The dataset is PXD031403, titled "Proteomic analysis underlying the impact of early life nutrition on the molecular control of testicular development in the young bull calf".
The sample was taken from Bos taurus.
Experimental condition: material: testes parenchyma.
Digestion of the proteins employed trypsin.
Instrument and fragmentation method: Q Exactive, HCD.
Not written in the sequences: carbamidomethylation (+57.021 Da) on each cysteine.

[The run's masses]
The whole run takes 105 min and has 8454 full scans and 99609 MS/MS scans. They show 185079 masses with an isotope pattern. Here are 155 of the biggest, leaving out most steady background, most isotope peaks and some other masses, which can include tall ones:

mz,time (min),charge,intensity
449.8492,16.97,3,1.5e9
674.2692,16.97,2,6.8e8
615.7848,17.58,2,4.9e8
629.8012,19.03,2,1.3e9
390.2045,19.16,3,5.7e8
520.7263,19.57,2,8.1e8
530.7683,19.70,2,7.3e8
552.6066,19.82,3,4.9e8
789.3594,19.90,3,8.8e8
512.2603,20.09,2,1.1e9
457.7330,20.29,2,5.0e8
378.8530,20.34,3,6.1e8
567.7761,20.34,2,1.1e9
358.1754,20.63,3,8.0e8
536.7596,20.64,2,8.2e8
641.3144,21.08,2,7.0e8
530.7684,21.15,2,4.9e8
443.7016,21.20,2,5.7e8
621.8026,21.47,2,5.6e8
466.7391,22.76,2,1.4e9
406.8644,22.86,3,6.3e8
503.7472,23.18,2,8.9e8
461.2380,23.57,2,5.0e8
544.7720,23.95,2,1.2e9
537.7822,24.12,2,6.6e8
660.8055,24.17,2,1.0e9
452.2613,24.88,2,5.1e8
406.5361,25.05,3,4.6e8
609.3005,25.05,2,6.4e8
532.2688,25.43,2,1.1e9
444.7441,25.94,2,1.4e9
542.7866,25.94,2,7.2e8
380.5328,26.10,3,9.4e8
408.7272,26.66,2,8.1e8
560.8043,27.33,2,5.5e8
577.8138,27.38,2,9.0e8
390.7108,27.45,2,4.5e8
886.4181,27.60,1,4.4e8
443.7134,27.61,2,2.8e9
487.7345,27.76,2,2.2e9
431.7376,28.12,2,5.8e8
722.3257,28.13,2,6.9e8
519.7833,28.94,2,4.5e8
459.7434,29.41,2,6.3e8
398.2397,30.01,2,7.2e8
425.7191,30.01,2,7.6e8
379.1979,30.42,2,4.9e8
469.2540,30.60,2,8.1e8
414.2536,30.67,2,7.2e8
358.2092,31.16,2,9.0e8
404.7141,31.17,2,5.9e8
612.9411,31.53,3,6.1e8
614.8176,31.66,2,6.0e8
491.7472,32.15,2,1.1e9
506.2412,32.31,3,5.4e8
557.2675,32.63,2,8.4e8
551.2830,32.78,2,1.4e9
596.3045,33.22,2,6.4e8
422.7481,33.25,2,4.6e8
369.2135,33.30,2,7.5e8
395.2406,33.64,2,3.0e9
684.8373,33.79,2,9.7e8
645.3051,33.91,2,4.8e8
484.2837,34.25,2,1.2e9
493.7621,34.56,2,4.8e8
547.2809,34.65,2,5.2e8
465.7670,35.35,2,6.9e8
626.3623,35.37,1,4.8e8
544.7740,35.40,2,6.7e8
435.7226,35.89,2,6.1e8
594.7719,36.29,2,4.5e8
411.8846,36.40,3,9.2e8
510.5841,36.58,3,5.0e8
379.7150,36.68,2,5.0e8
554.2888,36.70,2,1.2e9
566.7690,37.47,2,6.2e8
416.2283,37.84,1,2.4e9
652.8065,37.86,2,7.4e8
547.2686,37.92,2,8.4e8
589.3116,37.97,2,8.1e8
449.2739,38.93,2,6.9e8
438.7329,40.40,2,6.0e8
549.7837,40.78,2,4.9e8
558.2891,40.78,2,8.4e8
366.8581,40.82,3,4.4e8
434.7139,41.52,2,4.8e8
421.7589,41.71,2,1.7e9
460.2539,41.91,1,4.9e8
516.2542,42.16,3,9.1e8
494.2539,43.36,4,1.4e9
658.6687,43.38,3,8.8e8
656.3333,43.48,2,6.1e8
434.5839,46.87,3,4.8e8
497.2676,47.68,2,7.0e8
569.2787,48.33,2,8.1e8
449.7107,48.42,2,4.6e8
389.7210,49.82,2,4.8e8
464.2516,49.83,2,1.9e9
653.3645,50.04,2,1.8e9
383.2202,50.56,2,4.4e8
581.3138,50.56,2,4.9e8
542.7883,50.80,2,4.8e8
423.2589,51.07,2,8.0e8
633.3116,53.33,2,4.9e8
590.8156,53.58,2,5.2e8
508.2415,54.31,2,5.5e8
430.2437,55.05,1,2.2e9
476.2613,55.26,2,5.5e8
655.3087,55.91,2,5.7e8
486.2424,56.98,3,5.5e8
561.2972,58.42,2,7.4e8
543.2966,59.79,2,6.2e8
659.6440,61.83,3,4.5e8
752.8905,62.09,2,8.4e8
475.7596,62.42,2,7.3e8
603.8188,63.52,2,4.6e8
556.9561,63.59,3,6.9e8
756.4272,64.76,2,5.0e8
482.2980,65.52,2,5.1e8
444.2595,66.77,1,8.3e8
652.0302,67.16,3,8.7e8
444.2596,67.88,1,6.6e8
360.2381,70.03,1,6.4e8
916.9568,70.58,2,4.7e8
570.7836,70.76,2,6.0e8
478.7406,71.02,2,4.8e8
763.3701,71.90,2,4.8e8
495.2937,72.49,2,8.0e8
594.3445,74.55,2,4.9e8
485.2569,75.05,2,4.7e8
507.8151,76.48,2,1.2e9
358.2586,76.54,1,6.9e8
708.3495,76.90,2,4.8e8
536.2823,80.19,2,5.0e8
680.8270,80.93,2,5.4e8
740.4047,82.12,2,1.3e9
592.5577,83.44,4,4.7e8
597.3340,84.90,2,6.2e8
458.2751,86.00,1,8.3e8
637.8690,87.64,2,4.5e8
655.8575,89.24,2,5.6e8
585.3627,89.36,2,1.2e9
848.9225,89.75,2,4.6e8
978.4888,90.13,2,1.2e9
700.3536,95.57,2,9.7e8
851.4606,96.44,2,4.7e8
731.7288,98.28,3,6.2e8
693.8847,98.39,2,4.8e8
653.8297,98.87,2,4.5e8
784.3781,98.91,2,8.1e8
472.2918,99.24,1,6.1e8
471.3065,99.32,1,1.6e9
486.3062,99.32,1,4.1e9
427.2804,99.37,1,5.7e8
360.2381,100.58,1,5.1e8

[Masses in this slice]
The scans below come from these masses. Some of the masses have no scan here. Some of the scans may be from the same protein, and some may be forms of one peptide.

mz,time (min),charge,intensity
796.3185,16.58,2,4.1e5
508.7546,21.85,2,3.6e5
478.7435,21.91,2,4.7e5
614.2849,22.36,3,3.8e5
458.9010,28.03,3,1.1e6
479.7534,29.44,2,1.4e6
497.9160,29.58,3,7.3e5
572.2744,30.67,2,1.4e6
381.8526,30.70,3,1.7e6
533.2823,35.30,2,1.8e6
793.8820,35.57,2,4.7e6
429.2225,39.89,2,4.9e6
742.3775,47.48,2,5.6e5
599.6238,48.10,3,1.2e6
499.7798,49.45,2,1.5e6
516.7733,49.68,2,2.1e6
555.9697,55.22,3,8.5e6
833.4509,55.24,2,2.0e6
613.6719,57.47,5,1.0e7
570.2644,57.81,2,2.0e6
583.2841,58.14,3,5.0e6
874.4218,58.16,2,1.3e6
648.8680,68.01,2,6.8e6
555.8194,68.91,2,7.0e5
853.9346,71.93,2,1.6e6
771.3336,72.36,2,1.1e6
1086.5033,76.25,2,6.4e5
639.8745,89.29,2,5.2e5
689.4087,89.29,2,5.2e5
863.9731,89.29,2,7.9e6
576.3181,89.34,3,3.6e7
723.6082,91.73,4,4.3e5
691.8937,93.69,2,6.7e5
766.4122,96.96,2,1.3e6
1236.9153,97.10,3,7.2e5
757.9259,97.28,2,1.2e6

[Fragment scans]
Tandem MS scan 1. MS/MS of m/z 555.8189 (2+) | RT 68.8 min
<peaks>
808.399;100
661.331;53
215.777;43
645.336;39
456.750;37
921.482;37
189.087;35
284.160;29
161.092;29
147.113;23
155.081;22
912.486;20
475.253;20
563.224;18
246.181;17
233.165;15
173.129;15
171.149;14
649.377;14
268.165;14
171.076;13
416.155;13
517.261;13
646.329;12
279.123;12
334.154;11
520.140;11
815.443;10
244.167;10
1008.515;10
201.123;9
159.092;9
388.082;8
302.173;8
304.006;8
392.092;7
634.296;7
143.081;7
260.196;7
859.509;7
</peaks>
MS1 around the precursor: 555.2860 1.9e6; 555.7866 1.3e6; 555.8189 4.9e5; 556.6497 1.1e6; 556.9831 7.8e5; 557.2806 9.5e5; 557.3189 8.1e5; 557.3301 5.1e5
Ranking: {"VVPGLPSGWAK": "90%"}
Annotation:
645.34	y6+
456.75	y9++
147.11	y1+
912.49	y9+
171.15	a2+
268.17	int. PGL
815.44	y8+
201.12	y2-NH3+
159.09	Imm-W

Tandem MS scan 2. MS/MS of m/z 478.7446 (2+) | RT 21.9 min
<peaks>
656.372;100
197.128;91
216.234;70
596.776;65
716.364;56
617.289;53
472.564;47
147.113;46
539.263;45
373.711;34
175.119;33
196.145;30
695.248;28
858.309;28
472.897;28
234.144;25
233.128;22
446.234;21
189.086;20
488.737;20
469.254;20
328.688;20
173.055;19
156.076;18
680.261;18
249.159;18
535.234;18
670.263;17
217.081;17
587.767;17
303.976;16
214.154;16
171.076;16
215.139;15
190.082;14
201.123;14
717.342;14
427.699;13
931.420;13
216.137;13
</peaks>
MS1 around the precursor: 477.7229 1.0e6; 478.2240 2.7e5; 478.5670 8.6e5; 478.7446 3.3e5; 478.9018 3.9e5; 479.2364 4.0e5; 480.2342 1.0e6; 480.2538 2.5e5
Ranking: {"DGQPLSSPR": "95%"}
Annotation:
656.37	y6+
175.12	y1+
446.23	y4+
328.69	y6++
173.06	b2+

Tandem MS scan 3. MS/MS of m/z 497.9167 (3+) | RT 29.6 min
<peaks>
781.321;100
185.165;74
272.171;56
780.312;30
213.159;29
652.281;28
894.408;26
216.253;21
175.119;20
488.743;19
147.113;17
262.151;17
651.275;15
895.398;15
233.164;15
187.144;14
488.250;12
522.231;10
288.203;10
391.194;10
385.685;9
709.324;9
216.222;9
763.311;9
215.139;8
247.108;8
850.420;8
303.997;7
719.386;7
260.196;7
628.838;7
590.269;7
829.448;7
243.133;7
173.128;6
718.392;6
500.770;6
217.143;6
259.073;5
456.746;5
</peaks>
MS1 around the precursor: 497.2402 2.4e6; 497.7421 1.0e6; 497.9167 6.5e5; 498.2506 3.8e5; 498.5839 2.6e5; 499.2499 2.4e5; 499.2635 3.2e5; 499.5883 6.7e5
Ranking: {"FILHHSDPASDPR": "75%"}
Annotation:
272.17	y2+
175.12	y1+
233.16	a2+
850.42	b7+

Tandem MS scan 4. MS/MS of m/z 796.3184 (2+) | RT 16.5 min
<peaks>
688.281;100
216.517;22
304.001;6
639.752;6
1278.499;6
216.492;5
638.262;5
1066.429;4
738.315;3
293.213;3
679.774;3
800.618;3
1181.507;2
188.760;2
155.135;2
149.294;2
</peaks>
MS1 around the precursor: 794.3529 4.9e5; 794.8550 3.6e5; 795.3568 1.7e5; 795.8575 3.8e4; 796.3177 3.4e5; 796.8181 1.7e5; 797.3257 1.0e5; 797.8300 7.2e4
Ranking: {"TDPPDGQQDSECSR": "90%"}
Annotation:
688.28	y12++
639.75	y11++
1278.50	y11+
638.26	y5+
1066.43	y9+
679.77	y12-NH3++

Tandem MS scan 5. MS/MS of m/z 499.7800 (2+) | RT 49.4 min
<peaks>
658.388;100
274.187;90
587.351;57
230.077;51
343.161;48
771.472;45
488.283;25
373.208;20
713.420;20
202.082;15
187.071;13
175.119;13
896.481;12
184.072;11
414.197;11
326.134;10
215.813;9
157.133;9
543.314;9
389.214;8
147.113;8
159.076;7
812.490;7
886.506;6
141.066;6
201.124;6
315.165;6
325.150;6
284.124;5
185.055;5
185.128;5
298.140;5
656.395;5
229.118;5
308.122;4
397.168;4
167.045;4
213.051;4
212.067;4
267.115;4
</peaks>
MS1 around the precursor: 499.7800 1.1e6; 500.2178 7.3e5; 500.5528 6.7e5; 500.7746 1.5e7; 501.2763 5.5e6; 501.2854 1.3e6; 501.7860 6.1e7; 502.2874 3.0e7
Ranking: {"GEVGLGLPEK": "99%"}
Annotation:
343.16	b4+
373.21	y3+
713.42	y7+
187.07	b2+
543.31	y5+
147.11	y1+
159.08	a2+
812.49	y8+
315.17	a4+
325.15	b4-H2O+
656.40	y6+
Further peaks fit a co-eluting peptide: NDLAVVDVR/2 at m/z 500.77, with y1+ 175.12, b2+ 230.08, y2+ 274.19, y3+ 389.21, b4+ 414.20, y4+ 488.28, y5+ 587.35, y6+ 658.39, y7+ 771.47

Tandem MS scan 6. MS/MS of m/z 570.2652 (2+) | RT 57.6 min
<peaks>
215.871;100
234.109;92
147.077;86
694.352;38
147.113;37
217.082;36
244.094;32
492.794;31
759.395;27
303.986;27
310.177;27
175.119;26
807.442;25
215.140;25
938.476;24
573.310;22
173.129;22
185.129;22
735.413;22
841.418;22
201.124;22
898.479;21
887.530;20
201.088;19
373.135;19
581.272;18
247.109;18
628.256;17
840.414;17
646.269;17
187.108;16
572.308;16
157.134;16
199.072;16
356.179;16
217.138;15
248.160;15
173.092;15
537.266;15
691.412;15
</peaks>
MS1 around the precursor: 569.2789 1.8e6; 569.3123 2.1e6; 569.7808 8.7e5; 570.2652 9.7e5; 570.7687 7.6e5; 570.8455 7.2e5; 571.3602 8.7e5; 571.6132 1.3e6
Ranking: {"DQETTALFSQ": "99%"}
Annotation:
234.11	y2+
147.08	y1+
217.08	y2-NH3+
244.09	b2+
373.14	b3+
628.26	b6-H2O+
646.27	b6+

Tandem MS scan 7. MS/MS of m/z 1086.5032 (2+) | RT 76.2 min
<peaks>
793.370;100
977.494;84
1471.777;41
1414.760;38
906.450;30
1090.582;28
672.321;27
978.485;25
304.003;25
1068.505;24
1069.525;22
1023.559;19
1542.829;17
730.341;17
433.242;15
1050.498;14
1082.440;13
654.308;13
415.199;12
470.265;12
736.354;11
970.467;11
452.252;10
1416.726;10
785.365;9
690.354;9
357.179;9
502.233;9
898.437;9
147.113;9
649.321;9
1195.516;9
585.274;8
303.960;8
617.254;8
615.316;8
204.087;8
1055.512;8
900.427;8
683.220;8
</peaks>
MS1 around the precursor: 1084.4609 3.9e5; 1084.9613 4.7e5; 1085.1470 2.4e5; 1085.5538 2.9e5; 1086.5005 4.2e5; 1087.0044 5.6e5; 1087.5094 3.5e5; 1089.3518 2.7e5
Ranking: no confident match

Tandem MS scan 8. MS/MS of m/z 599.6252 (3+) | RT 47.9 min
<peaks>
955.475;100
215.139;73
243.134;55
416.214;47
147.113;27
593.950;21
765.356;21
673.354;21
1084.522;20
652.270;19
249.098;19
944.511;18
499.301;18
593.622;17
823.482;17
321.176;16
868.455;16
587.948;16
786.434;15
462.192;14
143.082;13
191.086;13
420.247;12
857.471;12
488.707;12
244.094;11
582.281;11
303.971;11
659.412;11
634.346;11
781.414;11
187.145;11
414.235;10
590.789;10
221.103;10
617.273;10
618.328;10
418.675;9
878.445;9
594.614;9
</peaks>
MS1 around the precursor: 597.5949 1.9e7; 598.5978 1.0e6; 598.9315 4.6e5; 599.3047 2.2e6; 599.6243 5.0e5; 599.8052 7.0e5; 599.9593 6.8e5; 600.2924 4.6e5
Ranking: {"QHTDSFHSALGSLPGDK": "90%"}
Annotation:
416.21	y4+
147.11	y1+
593.95	precursor-NH3+++
673.35	y7+
249.10	b2-NH3+
944.51	y10+
593.62	precursor-H2O+++
786.43	y8+
462.19	b8-NH3++
857.47	y9+
418.68	b7-NH3++
Further peaks fit a co-eluting peptide: IESSFDVVSSK/2 at m/z 599.30, with b2+ 243.13, y3+ 321.18, y4+ 420.25, y7+ 781.41, y9+ 955.48, y10+ 1084.52

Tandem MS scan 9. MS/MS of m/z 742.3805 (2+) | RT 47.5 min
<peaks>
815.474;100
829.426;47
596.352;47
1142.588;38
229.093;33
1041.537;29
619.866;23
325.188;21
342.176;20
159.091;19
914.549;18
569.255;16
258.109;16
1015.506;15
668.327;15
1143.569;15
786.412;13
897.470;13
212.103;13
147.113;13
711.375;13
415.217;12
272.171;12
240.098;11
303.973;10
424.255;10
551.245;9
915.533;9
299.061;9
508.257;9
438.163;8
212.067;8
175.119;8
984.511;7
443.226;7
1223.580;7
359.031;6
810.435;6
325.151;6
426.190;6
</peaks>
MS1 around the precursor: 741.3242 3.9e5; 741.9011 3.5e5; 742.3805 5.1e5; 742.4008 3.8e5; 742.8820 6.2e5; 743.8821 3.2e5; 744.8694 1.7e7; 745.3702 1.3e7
Ranking: {"NNLTGSSVDPNLPR": "99%"}
Annotation:
596.35	y5+
1142.59	y11+
229.09	b2+
1041.54	y10+
325.19	int. PNL
342.18	b3+
897.47	y8+
711.38	y6+
272.17	y2+
212.07	b2-NH3+
175.12	y1+
984.51	y9+
443.23	b4+
810.44	y7+
325.15	b3-NH3+

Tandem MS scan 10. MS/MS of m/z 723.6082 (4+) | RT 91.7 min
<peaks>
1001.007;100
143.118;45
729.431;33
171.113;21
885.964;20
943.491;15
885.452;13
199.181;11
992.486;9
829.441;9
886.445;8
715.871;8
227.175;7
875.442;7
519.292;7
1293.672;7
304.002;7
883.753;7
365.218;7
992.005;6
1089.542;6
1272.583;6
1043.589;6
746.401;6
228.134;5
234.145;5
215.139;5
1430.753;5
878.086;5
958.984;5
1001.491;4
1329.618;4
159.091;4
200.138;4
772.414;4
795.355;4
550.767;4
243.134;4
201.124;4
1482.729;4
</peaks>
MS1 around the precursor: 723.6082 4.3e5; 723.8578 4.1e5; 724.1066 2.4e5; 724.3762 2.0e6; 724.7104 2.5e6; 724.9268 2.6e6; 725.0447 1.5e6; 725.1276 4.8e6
Ranking: {"LLEDFGDGGAFPEIHVAQYPLDM(ox)GRK": "60%"}
Annotation:
885.45	y15++
199.18	a2+
715.87	y12++
227.18	b2+
1293.67	y11+
958.98	y16++
772.41	y13++

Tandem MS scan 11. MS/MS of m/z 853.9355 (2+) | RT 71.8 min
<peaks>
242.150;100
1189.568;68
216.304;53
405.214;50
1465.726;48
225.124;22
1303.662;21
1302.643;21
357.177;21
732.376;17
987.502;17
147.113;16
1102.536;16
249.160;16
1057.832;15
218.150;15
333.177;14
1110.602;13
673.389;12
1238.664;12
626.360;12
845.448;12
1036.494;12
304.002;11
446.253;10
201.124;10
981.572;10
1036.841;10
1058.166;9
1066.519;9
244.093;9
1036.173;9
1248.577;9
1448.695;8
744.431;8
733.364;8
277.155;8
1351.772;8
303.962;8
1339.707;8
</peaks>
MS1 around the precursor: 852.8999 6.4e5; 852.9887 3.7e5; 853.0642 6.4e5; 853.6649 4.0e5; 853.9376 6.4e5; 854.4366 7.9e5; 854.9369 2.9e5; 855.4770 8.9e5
Ranking: {"IQYLSDNEANLLDAK": "99%"}
Annotation:
242.15	b2+
1189.57	y11+
405.21	b3+
1465.73	y13+
225.12	b2-NH3+
1302.64	y12+
987.50	y9+
147.11	y1+
1102.54	y10+
249.16	int. YL-CO
218.15	y2+
333.18	y3+
673.39	y6+
201.12	y2-NH3+
244.09	int. NE
1448.70	y13-NH3+
744.43	y7+
733.36	y13++
277.16	int. YL

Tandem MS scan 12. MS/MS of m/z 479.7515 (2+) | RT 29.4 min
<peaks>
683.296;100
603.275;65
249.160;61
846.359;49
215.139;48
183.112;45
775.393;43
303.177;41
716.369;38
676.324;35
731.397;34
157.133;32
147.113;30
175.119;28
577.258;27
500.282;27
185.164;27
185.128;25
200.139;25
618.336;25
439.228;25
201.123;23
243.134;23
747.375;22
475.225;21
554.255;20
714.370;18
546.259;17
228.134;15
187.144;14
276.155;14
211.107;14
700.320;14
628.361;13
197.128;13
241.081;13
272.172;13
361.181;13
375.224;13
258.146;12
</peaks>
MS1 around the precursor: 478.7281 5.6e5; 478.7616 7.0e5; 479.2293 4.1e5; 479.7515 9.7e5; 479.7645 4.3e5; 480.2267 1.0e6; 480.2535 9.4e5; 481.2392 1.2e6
Ranking: {"ELLGAGDQR": "99%"}
Annotation:
215.14	a2+
303.18	y2+
716.37	y7+
175.12	y1+
243.13	b2+
475.23	y4+
546.26	y5+

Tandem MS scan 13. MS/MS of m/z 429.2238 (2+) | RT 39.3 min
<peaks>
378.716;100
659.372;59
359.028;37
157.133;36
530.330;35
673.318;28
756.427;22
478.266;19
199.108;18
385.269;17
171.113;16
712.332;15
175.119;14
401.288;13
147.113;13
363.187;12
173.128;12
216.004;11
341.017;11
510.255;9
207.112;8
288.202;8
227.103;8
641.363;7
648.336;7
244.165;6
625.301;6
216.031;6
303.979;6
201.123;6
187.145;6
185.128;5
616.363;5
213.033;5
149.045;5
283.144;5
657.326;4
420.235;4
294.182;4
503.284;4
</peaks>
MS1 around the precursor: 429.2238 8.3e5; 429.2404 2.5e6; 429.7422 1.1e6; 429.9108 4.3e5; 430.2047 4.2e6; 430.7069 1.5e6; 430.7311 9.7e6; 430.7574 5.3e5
Ranking: {"AIYFSEK": "95%"}
Annotation:
157.13	a2+
673.32	y5+
147.11	y1+
363.19	y3+
510.26	y4+
185.13	b2+
Further peaks fit a co-eluting peptide: TPEELLR/2 at m/z 429.24, with y1+ 175.12, b2+ 199.11, y2+ 288.20, y3+ 401.29, y4+ 530.33, y5+ 659.37, y6+ 756.43

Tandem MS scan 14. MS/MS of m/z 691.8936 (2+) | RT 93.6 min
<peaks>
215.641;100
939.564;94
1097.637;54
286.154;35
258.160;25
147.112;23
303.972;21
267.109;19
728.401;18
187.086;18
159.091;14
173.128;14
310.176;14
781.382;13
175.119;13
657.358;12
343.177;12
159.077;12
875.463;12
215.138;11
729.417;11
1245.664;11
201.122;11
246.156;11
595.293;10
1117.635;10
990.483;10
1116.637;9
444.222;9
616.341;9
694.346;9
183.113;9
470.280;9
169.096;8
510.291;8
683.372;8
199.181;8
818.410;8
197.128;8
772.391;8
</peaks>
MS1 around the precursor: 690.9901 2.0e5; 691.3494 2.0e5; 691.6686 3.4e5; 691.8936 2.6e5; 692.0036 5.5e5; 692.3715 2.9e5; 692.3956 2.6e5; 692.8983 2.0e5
Ranking: {"VWGTPLLQLEAR": "99%"}
Annotation:
939.56	y8+
1097.64	y10+
286.15	b2+
258.16	a2+
159.09	Imm-W
175.12	y1+
343.18	b3+
159.08	int. GT
729.42	y6+
246.16	y2+
444.22	b4+
616.34	y5+
470.28	y8++
683.37	precursor-NH3++
Further peaks fit a co-eluting peptide: VDGHTLASSNTDFAFSLYK/3 at m/z 691.67, with y1+ 147.11, y2+ 310.18, y4+ 510.29, y5+ 657.36, y6+ 728.40, b8+ 781.38, y7+ 875.46

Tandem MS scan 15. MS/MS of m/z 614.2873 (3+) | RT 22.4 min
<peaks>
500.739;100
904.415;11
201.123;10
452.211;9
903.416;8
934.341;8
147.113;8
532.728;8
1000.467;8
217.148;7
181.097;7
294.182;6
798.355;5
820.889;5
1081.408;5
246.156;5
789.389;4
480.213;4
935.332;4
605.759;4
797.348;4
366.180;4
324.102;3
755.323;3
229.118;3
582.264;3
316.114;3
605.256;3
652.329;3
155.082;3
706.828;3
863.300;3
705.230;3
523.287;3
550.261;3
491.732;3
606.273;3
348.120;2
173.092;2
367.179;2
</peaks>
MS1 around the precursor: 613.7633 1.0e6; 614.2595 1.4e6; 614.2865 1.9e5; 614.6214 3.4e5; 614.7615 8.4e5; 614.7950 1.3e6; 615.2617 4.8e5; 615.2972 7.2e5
Ranking: {"AEDLSQQEHANQSEVR": "55%"}
Annotation:
820.89	y14++
755.32	b7-NH3+
316.11	b3+
706.83	y12++
173.09	a2+

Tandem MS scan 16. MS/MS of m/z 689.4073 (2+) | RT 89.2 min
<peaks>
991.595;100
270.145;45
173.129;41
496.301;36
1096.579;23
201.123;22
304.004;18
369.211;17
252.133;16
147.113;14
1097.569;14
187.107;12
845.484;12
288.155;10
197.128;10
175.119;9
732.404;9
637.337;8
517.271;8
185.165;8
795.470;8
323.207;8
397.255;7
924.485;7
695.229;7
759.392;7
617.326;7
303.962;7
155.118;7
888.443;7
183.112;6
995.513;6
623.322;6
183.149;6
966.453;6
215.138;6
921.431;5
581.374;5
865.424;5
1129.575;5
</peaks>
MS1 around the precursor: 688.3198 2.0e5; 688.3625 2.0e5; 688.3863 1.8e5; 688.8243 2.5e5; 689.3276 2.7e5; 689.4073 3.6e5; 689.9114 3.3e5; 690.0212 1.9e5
Ranking: {"VSTVPVVDALHLK": "99%"}
Annotation:
991.60	y9+
270.15	b3-H2O+
173.13	int. TV-CO
496.30	y9++
201.12	int. TV
369.21	b4-H2O+
147.11	y1+
187.11	b2+
288.16	b3+
197.13	int. VP
795.47	y7+
397.26	y3+
183.11	int. TV-H2O
581.37	y5+

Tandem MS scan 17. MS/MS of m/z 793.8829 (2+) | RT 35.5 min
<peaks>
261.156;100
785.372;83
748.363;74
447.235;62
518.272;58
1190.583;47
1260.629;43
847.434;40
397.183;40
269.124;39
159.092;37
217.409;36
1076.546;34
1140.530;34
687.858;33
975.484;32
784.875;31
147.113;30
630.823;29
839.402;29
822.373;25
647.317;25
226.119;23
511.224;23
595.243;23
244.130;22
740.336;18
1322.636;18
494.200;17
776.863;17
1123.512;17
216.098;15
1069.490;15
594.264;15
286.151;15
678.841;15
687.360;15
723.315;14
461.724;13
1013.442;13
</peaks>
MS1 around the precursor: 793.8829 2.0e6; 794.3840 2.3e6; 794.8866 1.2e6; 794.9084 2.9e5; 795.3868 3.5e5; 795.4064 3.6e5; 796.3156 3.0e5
Ranking: unknown

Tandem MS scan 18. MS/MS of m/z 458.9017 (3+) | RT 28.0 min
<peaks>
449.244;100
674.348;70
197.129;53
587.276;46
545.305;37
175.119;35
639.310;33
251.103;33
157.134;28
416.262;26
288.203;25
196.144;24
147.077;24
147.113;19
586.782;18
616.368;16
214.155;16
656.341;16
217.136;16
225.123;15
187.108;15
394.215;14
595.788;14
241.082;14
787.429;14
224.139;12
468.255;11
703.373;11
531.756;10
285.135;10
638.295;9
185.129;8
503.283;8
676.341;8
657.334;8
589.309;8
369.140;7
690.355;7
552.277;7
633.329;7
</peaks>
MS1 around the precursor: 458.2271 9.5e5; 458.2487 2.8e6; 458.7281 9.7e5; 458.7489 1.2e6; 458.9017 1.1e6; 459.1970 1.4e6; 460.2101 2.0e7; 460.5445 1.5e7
Ranking: {"ALQEEIDRESGK": "90%"}
Annotation:
587.28	y10-NH3++
157.13	a2+
147.11	y1+
586.78	y10-H2O++
187.11	y2-NH3+
595.79	y10++
531.76	y9++
185.13	b2+

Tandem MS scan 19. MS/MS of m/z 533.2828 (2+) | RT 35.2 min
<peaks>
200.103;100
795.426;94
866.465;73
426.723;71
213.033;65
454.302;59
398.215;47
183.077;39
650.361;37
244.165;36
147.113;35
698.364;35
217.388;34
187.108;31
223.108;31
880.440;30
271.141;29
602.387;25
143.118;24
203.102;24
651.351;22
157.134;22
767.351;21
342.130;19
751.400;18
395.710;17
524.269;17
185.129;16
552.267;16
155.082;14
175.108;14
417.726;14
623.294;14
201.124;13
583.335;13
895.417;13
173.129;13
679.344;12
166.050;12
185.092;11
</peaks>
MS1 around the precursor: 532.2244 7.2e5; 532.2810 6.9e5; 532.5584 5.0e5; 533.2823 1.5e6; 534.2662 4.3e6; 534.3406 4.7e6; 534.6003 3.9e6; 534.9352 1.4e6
Ranking: {"AQAPEDPLPK": "99%"}
Annotation:
200.10	b2+
795.43	y7+
866.47	y8+
454.30	y4+
398.22	y7++
183.08	b2-NH3+
244.17	y2+
147.11	y1+
271.14	b3+
342.13	int. PED
552.27	int. PEDPL

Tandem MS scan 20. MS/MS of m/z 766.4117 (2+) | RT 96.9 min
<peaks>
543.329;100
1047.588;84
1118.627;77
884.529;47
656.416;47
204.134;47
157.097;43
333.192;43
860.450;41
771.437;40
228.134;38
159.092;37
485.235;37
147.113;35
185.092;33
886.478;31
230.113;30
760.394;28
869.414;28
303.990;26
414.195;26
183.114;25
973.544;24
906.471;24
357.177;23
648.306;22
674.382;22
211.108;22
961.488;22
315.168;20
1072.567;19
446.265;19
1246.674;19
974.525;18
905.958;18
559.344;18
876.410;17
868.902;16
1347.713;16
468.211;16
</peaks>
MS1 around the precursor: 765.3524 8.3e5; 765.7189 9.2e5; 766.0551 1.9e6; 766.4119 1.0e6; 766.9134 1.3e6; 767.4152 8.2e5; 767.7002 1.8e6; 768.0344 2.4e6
Ranking: {"SPTQAYIDLPLWK": "99%"}
Annotation:
543.33	y4+
1047.59	y8+
1118.63	y9+
884.53	y7+
656.42	y5+
157.10	a2+
333.19	y2+
771.44	y6+
159.09	Imm-W
485.24	b5+
147.11	y1+
185.09	b2+
230.11	int. TQ
414.20	b4+
648.31	b6+
674.38	y11++
1246.67	y10+
876.41	b8+
1347.71	y11+
468.21	b5-NH3+

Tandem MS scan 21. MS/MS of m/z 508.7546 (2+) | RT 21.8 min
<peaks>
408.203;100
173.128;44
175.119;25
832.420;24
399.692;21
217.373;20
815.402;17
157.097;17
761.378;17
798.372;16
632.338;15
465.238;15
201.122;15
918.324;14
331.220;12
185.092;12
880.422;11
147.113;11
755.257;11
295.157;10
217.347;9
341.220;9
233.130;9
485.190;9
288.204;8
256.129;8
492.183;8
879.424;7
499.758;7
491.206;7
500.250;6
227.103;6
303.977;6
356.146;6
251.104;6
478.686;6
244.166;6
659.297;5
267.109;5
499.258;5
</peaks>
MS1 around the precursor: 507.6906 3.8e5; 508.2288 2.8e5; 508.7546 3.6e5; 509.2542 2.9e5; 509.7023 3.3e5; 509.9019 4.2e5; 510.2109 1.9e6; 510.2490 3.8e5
Ranking: {"SPAETNELR": "99%"}
Annotation:
408.20	y7-NH3++
175.12	y1+
832.42	y7+
157.10	a2+
761.38	y6+
632.34	y5+
465.24	y8++
185.09	b2+
288.20	y2+
256.13	b3+

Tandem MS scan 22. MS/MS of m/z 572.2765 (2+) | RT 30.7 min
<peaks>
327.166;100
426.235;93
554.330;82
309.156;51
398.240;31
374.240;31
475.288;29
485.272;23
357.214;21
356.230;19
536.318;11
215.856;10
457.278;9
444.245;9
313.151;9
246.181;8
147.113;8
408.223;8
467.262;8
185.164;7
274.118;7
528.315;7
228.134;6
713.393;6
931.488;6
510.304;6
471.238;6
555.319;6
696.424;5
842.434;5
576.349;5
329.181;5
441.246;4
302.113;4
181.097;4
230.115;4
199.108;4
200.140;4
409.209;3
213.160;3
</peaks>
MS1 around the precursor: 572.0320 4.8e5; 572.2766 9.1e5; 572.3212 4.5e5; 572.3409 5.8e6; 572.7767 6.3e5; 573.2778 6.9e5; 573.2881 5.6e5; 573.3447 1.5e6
Ranking: {"DWEHSQTLK": "90%"}
Annotation:
147.11	y1+
274.12	a2+
713.39	y6+
842.43	y7+
302.11	b2+

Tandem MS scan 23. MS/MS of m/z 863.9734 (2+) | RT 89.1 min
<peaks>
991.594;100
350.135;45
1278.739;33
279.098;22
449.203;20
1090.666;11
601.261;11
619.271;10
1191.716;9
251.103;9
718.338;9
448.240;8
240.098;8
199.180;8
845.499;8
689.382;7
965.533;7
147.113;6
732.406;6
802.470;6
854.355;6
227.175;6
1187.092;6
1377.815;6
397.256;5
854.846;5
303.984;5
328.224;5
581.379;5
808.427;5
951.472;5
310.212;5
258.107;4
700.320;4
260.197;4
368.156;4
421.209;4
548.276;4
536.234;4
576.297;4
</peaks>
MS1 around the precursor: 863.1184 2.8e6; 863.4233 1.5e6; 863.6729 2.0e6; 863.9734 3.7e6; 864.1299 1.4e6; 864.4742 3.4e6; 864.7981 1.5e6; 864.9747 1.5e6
Against scan 16, the neutral mass is about 349.13 Da heavier. The two peak together, so the shorter may have broken off the longer in the ion source. Shared peaks include that scan's y1+, y3+, y5+ and y9+. Shifted by that mass: scan 16's b2+ to 536.23 (b5+ here).
Ranking: {"DYAVSTVPVVDALHLK": "99%"}
Annotation:
991.59	y9+
350.14	b3+
1278.74	y12+
279.10	b2+
449.20	b4+
1090.67	y10+
619.27	b6-H2O+
1191.72	y11+
251.10	a2+
718.34	b7-H2O+
147.11	y1+
1377.82	y13+
397.26	y3+
581.38	y5+
260.20	y2+
421.21	a4+
536.23	b5+

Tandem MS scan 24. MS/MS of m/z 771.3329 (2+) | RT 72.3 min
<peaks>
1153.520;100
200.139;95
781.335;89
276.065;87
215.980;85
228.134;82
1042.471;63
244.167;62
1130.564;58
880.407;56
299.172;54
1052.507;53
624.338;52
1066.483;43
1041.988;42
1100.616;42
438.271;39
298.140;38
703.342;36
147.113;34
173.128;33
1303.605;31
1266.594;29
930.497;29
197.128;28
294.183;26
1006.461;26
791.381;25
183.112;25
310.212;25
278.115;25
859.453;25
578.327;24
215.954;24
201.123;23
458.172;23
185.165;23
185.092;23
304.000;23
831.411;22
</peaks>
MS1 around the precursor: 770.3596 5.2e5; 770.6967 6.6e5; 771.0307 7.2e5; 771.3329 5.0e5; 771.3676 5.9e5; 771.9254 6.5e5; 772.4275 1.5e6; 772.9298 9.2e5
Ranking: {"DCISWVGDEGEFK": "99%"}
Annotation:
1153.52	y10+
781.34	y7+
276.07	b2+
880.41	y8+
1066.48	y9+
147.11	y1+
1266.59	y11+
294.18	y2+
458.17	b4-H2O+

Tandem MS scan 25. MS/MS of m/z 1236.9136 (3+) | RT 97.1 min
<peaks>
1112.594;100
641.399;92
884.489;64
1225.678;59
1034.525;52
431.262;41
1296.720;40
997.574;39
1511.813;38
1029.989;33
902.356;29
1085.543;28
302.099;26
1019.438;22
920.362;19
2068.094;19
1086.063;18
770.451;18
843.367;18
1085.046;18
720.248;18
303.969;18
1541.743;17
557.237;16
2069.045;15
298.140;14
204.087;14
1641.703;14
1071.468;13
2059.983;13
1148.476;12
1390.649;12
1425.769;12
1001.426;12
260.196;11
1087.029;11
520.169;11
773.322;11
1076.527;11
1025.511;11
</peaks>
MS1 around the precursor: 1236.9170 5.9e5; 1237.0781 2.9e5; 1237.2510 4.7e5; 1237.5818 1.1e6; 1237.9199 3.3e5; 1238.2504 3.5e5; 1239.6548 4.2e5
Ranking: {"AECTEESIVEQTYTPAECVSQAIDINEPIGNLK": "99%"}
Annotation:
1112.59	y10+
641.40	y6+
884.49	y8+
1225.68	y11+
1034.53	y19++
431.26	y4+
1296.72	y12+
997.57	y9+
1511.81	y14+
902.36	b8-H2O+
1085.54	y20++ M+1
1019.44	b9+
920.36	b8+
770.45	y7+
1085.05	y20++
720.25	b6+
557.24	int. PAECV
298.14	int. PAE
1641.70	b14+
1148.48	b10+
1001.43	b9-H2O+
260.20	y2+
520.17	int. ECTE
1076.53	y20-NH3++
1025.51	y19-H2O++

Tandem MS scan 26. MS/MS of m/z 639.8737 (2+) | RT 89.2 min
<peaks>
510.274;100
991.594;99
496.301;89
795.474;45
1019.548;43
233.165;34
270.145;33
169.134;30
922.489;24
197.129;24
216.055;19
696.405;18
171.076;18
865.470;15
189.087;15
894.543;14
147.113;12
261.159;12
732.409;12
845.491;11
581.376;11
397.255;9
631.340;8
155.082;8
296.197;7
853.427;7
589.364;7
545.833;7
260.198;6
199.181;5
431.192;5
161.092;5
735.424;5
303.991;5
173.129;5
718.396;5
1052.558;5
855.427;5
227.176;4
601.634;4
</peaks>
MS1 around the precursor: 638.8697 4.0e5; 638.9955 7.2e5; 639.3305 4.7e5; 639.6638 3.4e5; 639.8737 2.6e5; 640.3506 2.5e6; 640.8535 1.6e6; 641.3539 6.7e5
Compared with scan 16, the neutral mass is about 99.07 Da lighter. The two peak together, so the shorter may have broken off the longer in the ion source. The peaks in common include scan 16's y1+, y3+, y5+, y7+, y9+ and y9++. Shifted by that mass: that scan's b3+ to 189.09 (b2+ here).
Ranking: {"STVPVVDALHLK": "99%"}
Annotation:
510.27	b10++
991.59	y9+
496.30	y9++
795.47	y7+
1019.55	b10+
270.15	b3-H2O+
169.13	int. VP-CO
197.13	int. VP
696.41	y6+
171.08	b2-H2O+
189.09	b2+
894.54	y8+
147.11	y1+
581.38	y5+
397.26	y3+
296.20	int. VPV
545.83	y10++
260.20	y2+
161.09	a2+

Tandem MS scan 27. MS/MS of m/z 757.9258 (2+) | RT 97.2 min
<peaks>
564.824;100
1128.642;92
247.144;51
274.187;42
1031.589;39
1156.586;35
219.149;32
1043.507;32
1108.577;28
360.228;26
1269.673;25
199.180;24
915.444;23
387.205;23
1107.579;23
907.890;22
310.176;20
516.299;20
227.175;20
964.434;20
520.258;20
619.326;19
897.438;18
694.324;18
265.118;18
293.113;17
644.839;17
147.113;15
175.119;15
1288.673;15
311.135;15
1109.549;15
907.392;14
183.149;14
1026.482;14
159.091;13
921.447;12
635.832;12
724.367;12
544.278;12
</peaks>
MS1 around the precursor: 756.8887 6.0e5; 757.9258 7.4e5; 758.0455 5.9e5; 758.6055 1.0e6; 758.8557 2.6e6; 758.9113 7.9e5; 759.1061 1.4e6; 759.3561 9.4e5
Ranking: {"LLCPPETGLFLVR": "90%"}
Annotation:
564.82	y10++
1128.64	y10+
274.19	y2+
1031.59	y9+
360.23	int. FLV
199.18	a2+
387.21	b3+
516.30	y9++
227.18	b2+
644.84	y11++
175.12	y1+
1288.67	y11+
635.83	y11-H2O++

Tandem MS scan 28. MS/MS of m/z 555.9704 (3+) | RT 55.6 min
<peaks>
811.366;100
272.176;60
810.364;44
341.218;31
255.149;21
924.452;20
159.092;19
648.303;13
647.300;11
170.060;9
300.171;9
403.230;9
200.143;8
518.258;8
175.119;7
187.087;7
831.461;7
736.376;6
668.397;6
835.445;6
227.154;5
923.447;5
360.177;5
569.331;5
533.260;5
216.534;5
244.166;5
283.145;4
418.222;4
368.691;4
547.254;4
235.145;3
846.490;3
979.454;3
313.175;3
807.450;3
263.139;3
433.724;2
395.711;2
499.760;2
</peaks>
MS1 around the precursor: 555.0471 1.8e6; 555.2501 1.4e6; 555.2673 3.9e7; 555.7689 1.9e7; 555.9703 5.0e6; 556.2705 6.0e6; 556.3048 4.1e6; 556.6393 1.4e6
Ranking: {"GPAREPQVYVLDPPK": "90%"}
Annotation:
341.22	y3+
831.46	y7+
736.38	b7+
668.40	y6+
835.45	b8+
360.18	b7-NH3++
569.33	y5+
244.17	y2+
418.22	b8++
368.69	b7++
807.45	a8+
499.76	b9++

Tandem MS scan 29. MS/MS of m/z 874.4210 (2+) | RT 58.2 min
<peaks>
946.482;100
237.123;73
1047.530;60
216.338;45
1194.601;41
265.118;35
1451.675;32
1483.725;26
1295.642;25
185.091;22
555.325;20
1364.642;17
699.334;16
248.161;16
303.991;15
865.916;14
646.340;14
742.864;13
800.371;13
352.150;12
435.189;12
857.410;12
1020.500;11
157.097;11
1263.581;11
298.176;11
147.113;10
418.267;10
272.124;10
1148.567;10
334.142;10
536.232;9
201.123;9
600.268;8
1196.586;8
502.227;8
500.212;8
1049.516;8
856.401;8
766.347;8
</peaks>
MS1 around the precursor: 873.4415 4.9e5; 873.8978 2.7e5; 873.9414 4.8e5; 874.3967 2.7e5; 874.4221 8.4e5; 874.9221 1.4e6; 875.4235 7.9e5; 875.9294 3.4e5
Ranking: {"TYSTTFTPMYHAVTK": "99%"}
Annotation:
946.48	y8+
237.12	a2+
1047.53	y9+
1194.60	y10+
265.12	b2+
1483.73	y13+
1295.64	y11+
555.33	y5+
248.16	y2+
865.92	precursor-NH3++
352.15	b3+
435.19	b4-H2O+
147.11	y1+
418.27	y4+
334.14	b3-H2O+
536.23	b5-H2O+
201.12	int. VT

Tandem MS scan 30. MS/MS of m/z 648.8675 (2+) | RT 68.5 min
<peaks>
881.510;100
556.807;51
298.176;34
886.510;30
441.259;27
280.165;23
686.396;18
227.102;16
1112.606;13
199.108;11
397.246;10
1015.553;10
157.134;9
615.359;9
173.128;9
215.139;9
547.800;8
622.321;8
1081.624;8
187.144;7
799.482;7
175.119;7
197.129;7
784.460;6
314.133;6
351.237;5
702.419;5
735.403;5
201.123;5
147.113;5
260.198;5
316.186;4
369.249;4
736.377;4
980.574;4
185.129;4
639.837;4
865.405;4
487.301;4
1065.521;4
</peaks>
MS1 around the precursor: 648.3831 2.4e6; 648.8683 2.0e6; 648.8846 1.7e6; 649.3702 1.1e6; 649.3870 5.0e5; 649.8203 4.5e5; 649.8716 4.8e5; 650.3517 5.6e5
Ranking: {"ALPESLAQQALR": "99%"}
Annotation:
556.81	y10++
886.51	y8+
686.40	y6+
1112.61	y10+
1015.55	y9+
157.13	a2+
615.36	y5+
547.80	y10-H2O++
799.48	y7+
175.12	y1+
314.13	int. PES
185.13	b2+
487.30	y4+
Further peaks fit a co-eluting peptide: LTTVPPNIAELK/2 at m/z 648.38, with y1+ 147.11, b2+ 215.14, y2+ 260.20, b3+ 316.19, y7+ 784.46, y8+ 881.51, y9+ 980.57, y10+ 1081.62

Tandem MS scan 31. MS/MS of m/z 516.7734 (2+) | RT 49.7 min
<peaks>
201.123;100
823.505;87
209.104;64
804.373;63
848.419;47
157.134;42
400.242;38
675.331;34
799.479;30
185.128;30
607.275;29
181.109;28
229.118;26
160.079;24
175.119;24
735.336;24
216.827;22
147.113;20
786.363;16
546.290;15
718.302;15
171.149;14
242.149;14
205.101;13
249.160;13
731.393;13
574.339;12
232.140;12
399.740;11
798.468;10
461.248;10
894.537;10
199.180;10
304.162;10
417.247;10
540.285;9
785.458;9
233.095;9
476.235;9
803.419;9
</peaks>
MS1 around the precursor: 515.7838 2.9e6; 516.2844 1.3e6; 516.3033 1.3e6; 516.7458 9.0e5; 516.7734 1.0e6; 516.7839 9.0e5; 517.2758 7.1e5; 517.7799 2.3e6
Ranking: {"ALLQMAEEK": "99%"}
Annotation:
848.42	y7+
157.13	a2+
185.13	b2+
607.28	y5+
735.34	y6+
147.11	y1+
718.30	y6-NH3+
540.29	b5-NH3+
476.24	y4+
Further peaks fit a co-eluting peptide: DLEEELER/2 at m/z 516.75, with y1+ 175.12, b2+ 229.12, y2+ 304.16, y3+ 417.25, y4+ 546.29, y5+ 675.33, y6+ 804.37

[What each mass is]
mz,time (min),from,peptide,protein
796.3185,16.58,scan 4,TDPPDGQQDSECSR,TXLNG
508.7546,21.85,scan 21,SPAETNELR,N4BP1
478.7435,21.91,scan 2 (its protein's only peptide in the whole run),DGQPLSSPR,PAPLN (rests on one peptide)
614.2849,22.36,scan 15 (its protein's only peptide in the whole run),AEDLSQQEHANQSEVR (uncertain),"Interferon induced protein with tetratricopeptide repeats 1 (F1MM71), if the peptide is right (rests on one peptide)"
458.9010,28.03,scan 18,ALQEEIDRESGK,KNOP1
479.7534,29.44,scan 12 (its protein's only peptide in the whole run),ELLGAGDQR,PENK (rests on one peptide)
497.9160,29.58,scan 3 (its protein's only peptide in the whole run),FILHHSDPASDPR (uncertain),"TXNDC11, if the peptide is right (rests on one peptide)"
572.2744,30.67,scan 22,DWEHSQTLK,MSR1
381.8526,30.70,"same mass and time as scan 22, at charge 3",DWEHSQTLK,MSR1
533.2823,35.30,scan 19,AQAPEDPLPK,MAP3K21
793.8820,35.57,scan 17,unknown,-
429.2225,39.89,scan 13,AIYFSEK,COMMD7
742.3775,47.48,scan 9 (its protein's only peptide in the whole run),NNLTGSSVDPNLPR,BAIAP2L1 (rests on one peptide)
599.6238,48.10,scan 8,QHTDSFHSALGSLPGDK,IPO4
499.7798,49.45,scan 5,GEVGLGLPEK,KNOP1
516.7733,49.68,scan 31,ALLQMAEEK,TXLNG
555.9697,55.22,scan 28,GPAREPQVYVLDPPK,Ig-like domain-containing protein (A0AAA9T0J6)
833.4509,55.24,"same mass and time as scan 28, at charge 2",GPAREPQVYVLDPPK,Ig-like domain-containing protein (A0AAA9T0J6)
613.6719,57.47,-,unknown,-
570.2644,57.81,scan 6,DQETTALFSQ,FMR1NB
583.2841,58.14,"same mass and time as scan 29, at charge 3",TYSTTFTPMYHAVTK,GSR
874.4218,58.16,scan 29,TYSTTFTPMYHAVTK,GSR
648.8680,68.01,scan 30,ALPESLAQQALR,DDAH1
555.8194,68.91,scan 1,VVPGLPSGWAK,USP8
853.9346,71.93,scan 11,IQYLSDNEANLLDAK,MSR1
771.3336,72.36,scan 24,DCISWVGDEGEFK,GABPA
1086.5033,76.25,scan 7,unknown,-
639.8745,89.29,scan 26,STVPVVDALHLK,DDAH1
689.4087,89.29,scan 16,VSTVPVVDALHLK,DDAH1
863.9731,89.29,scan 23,DYAVSTVPVVDALHLK,DDAH1
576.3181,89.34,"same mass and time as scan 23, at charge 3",DYAVSTVPVVDALHLK,DDAH1
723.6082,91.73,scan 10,LLEDFGDGGAFPEIHVAQYPLDM(ox)GRK (uncertain),"SNW1, if the peptide is right"
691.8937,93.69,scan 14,VWGTPLLQLEAR,LARP4B
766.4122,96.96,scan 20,SPTQAYIDLPLWK,MAP3K21
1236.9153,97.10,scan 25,AECTEESIVEQTYTPAECVSQAIDINEPIGNLK,GABPA
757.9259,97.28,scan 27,LLCPPETGLFLVR,CSK

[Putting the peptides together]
- Scans 4 and 31: 2 peptides of Taxilin gamma (TXLNG, A0AAA9TAG9). These scans cover residues 116-129 and 409-417 of its 512 residues.
- Scans 5 and 18: 2 peptides of Lysine-rich nucleolar protein 1 (KNOP1, A5D7J3). These scans cover residues 8-17 and 328-339 of its 452 residues.
- Scans 11 and 22: 2 peptides of Macrophage scavenger receptor types I and II (MSR1, P21758). These scans cover residues 124-138 and 257-265 of its 453 residues.
- Scans 16, 23, 26 and 30: 4 peptides of N(G),N(G)-dimethylarginine dimethylaminohydrolase 1 (DDAH1, P56965). These scans cover residues 20-31 and 160-175 of its 285 residues.
- Scans 19 and 20: 2 peptides of Mitogen-activated protein kinase kinase kinase (MAP3K21, E1BFV2). These scans cover residues 669-681 and 750-759 of its 1047 residues.
- Scans 24 and 25: 2 peptides of GA-binding protein alpha chain (GABPA, Q0VC98). These scans cover residues 20-52 and 337-349 of its 454 residues.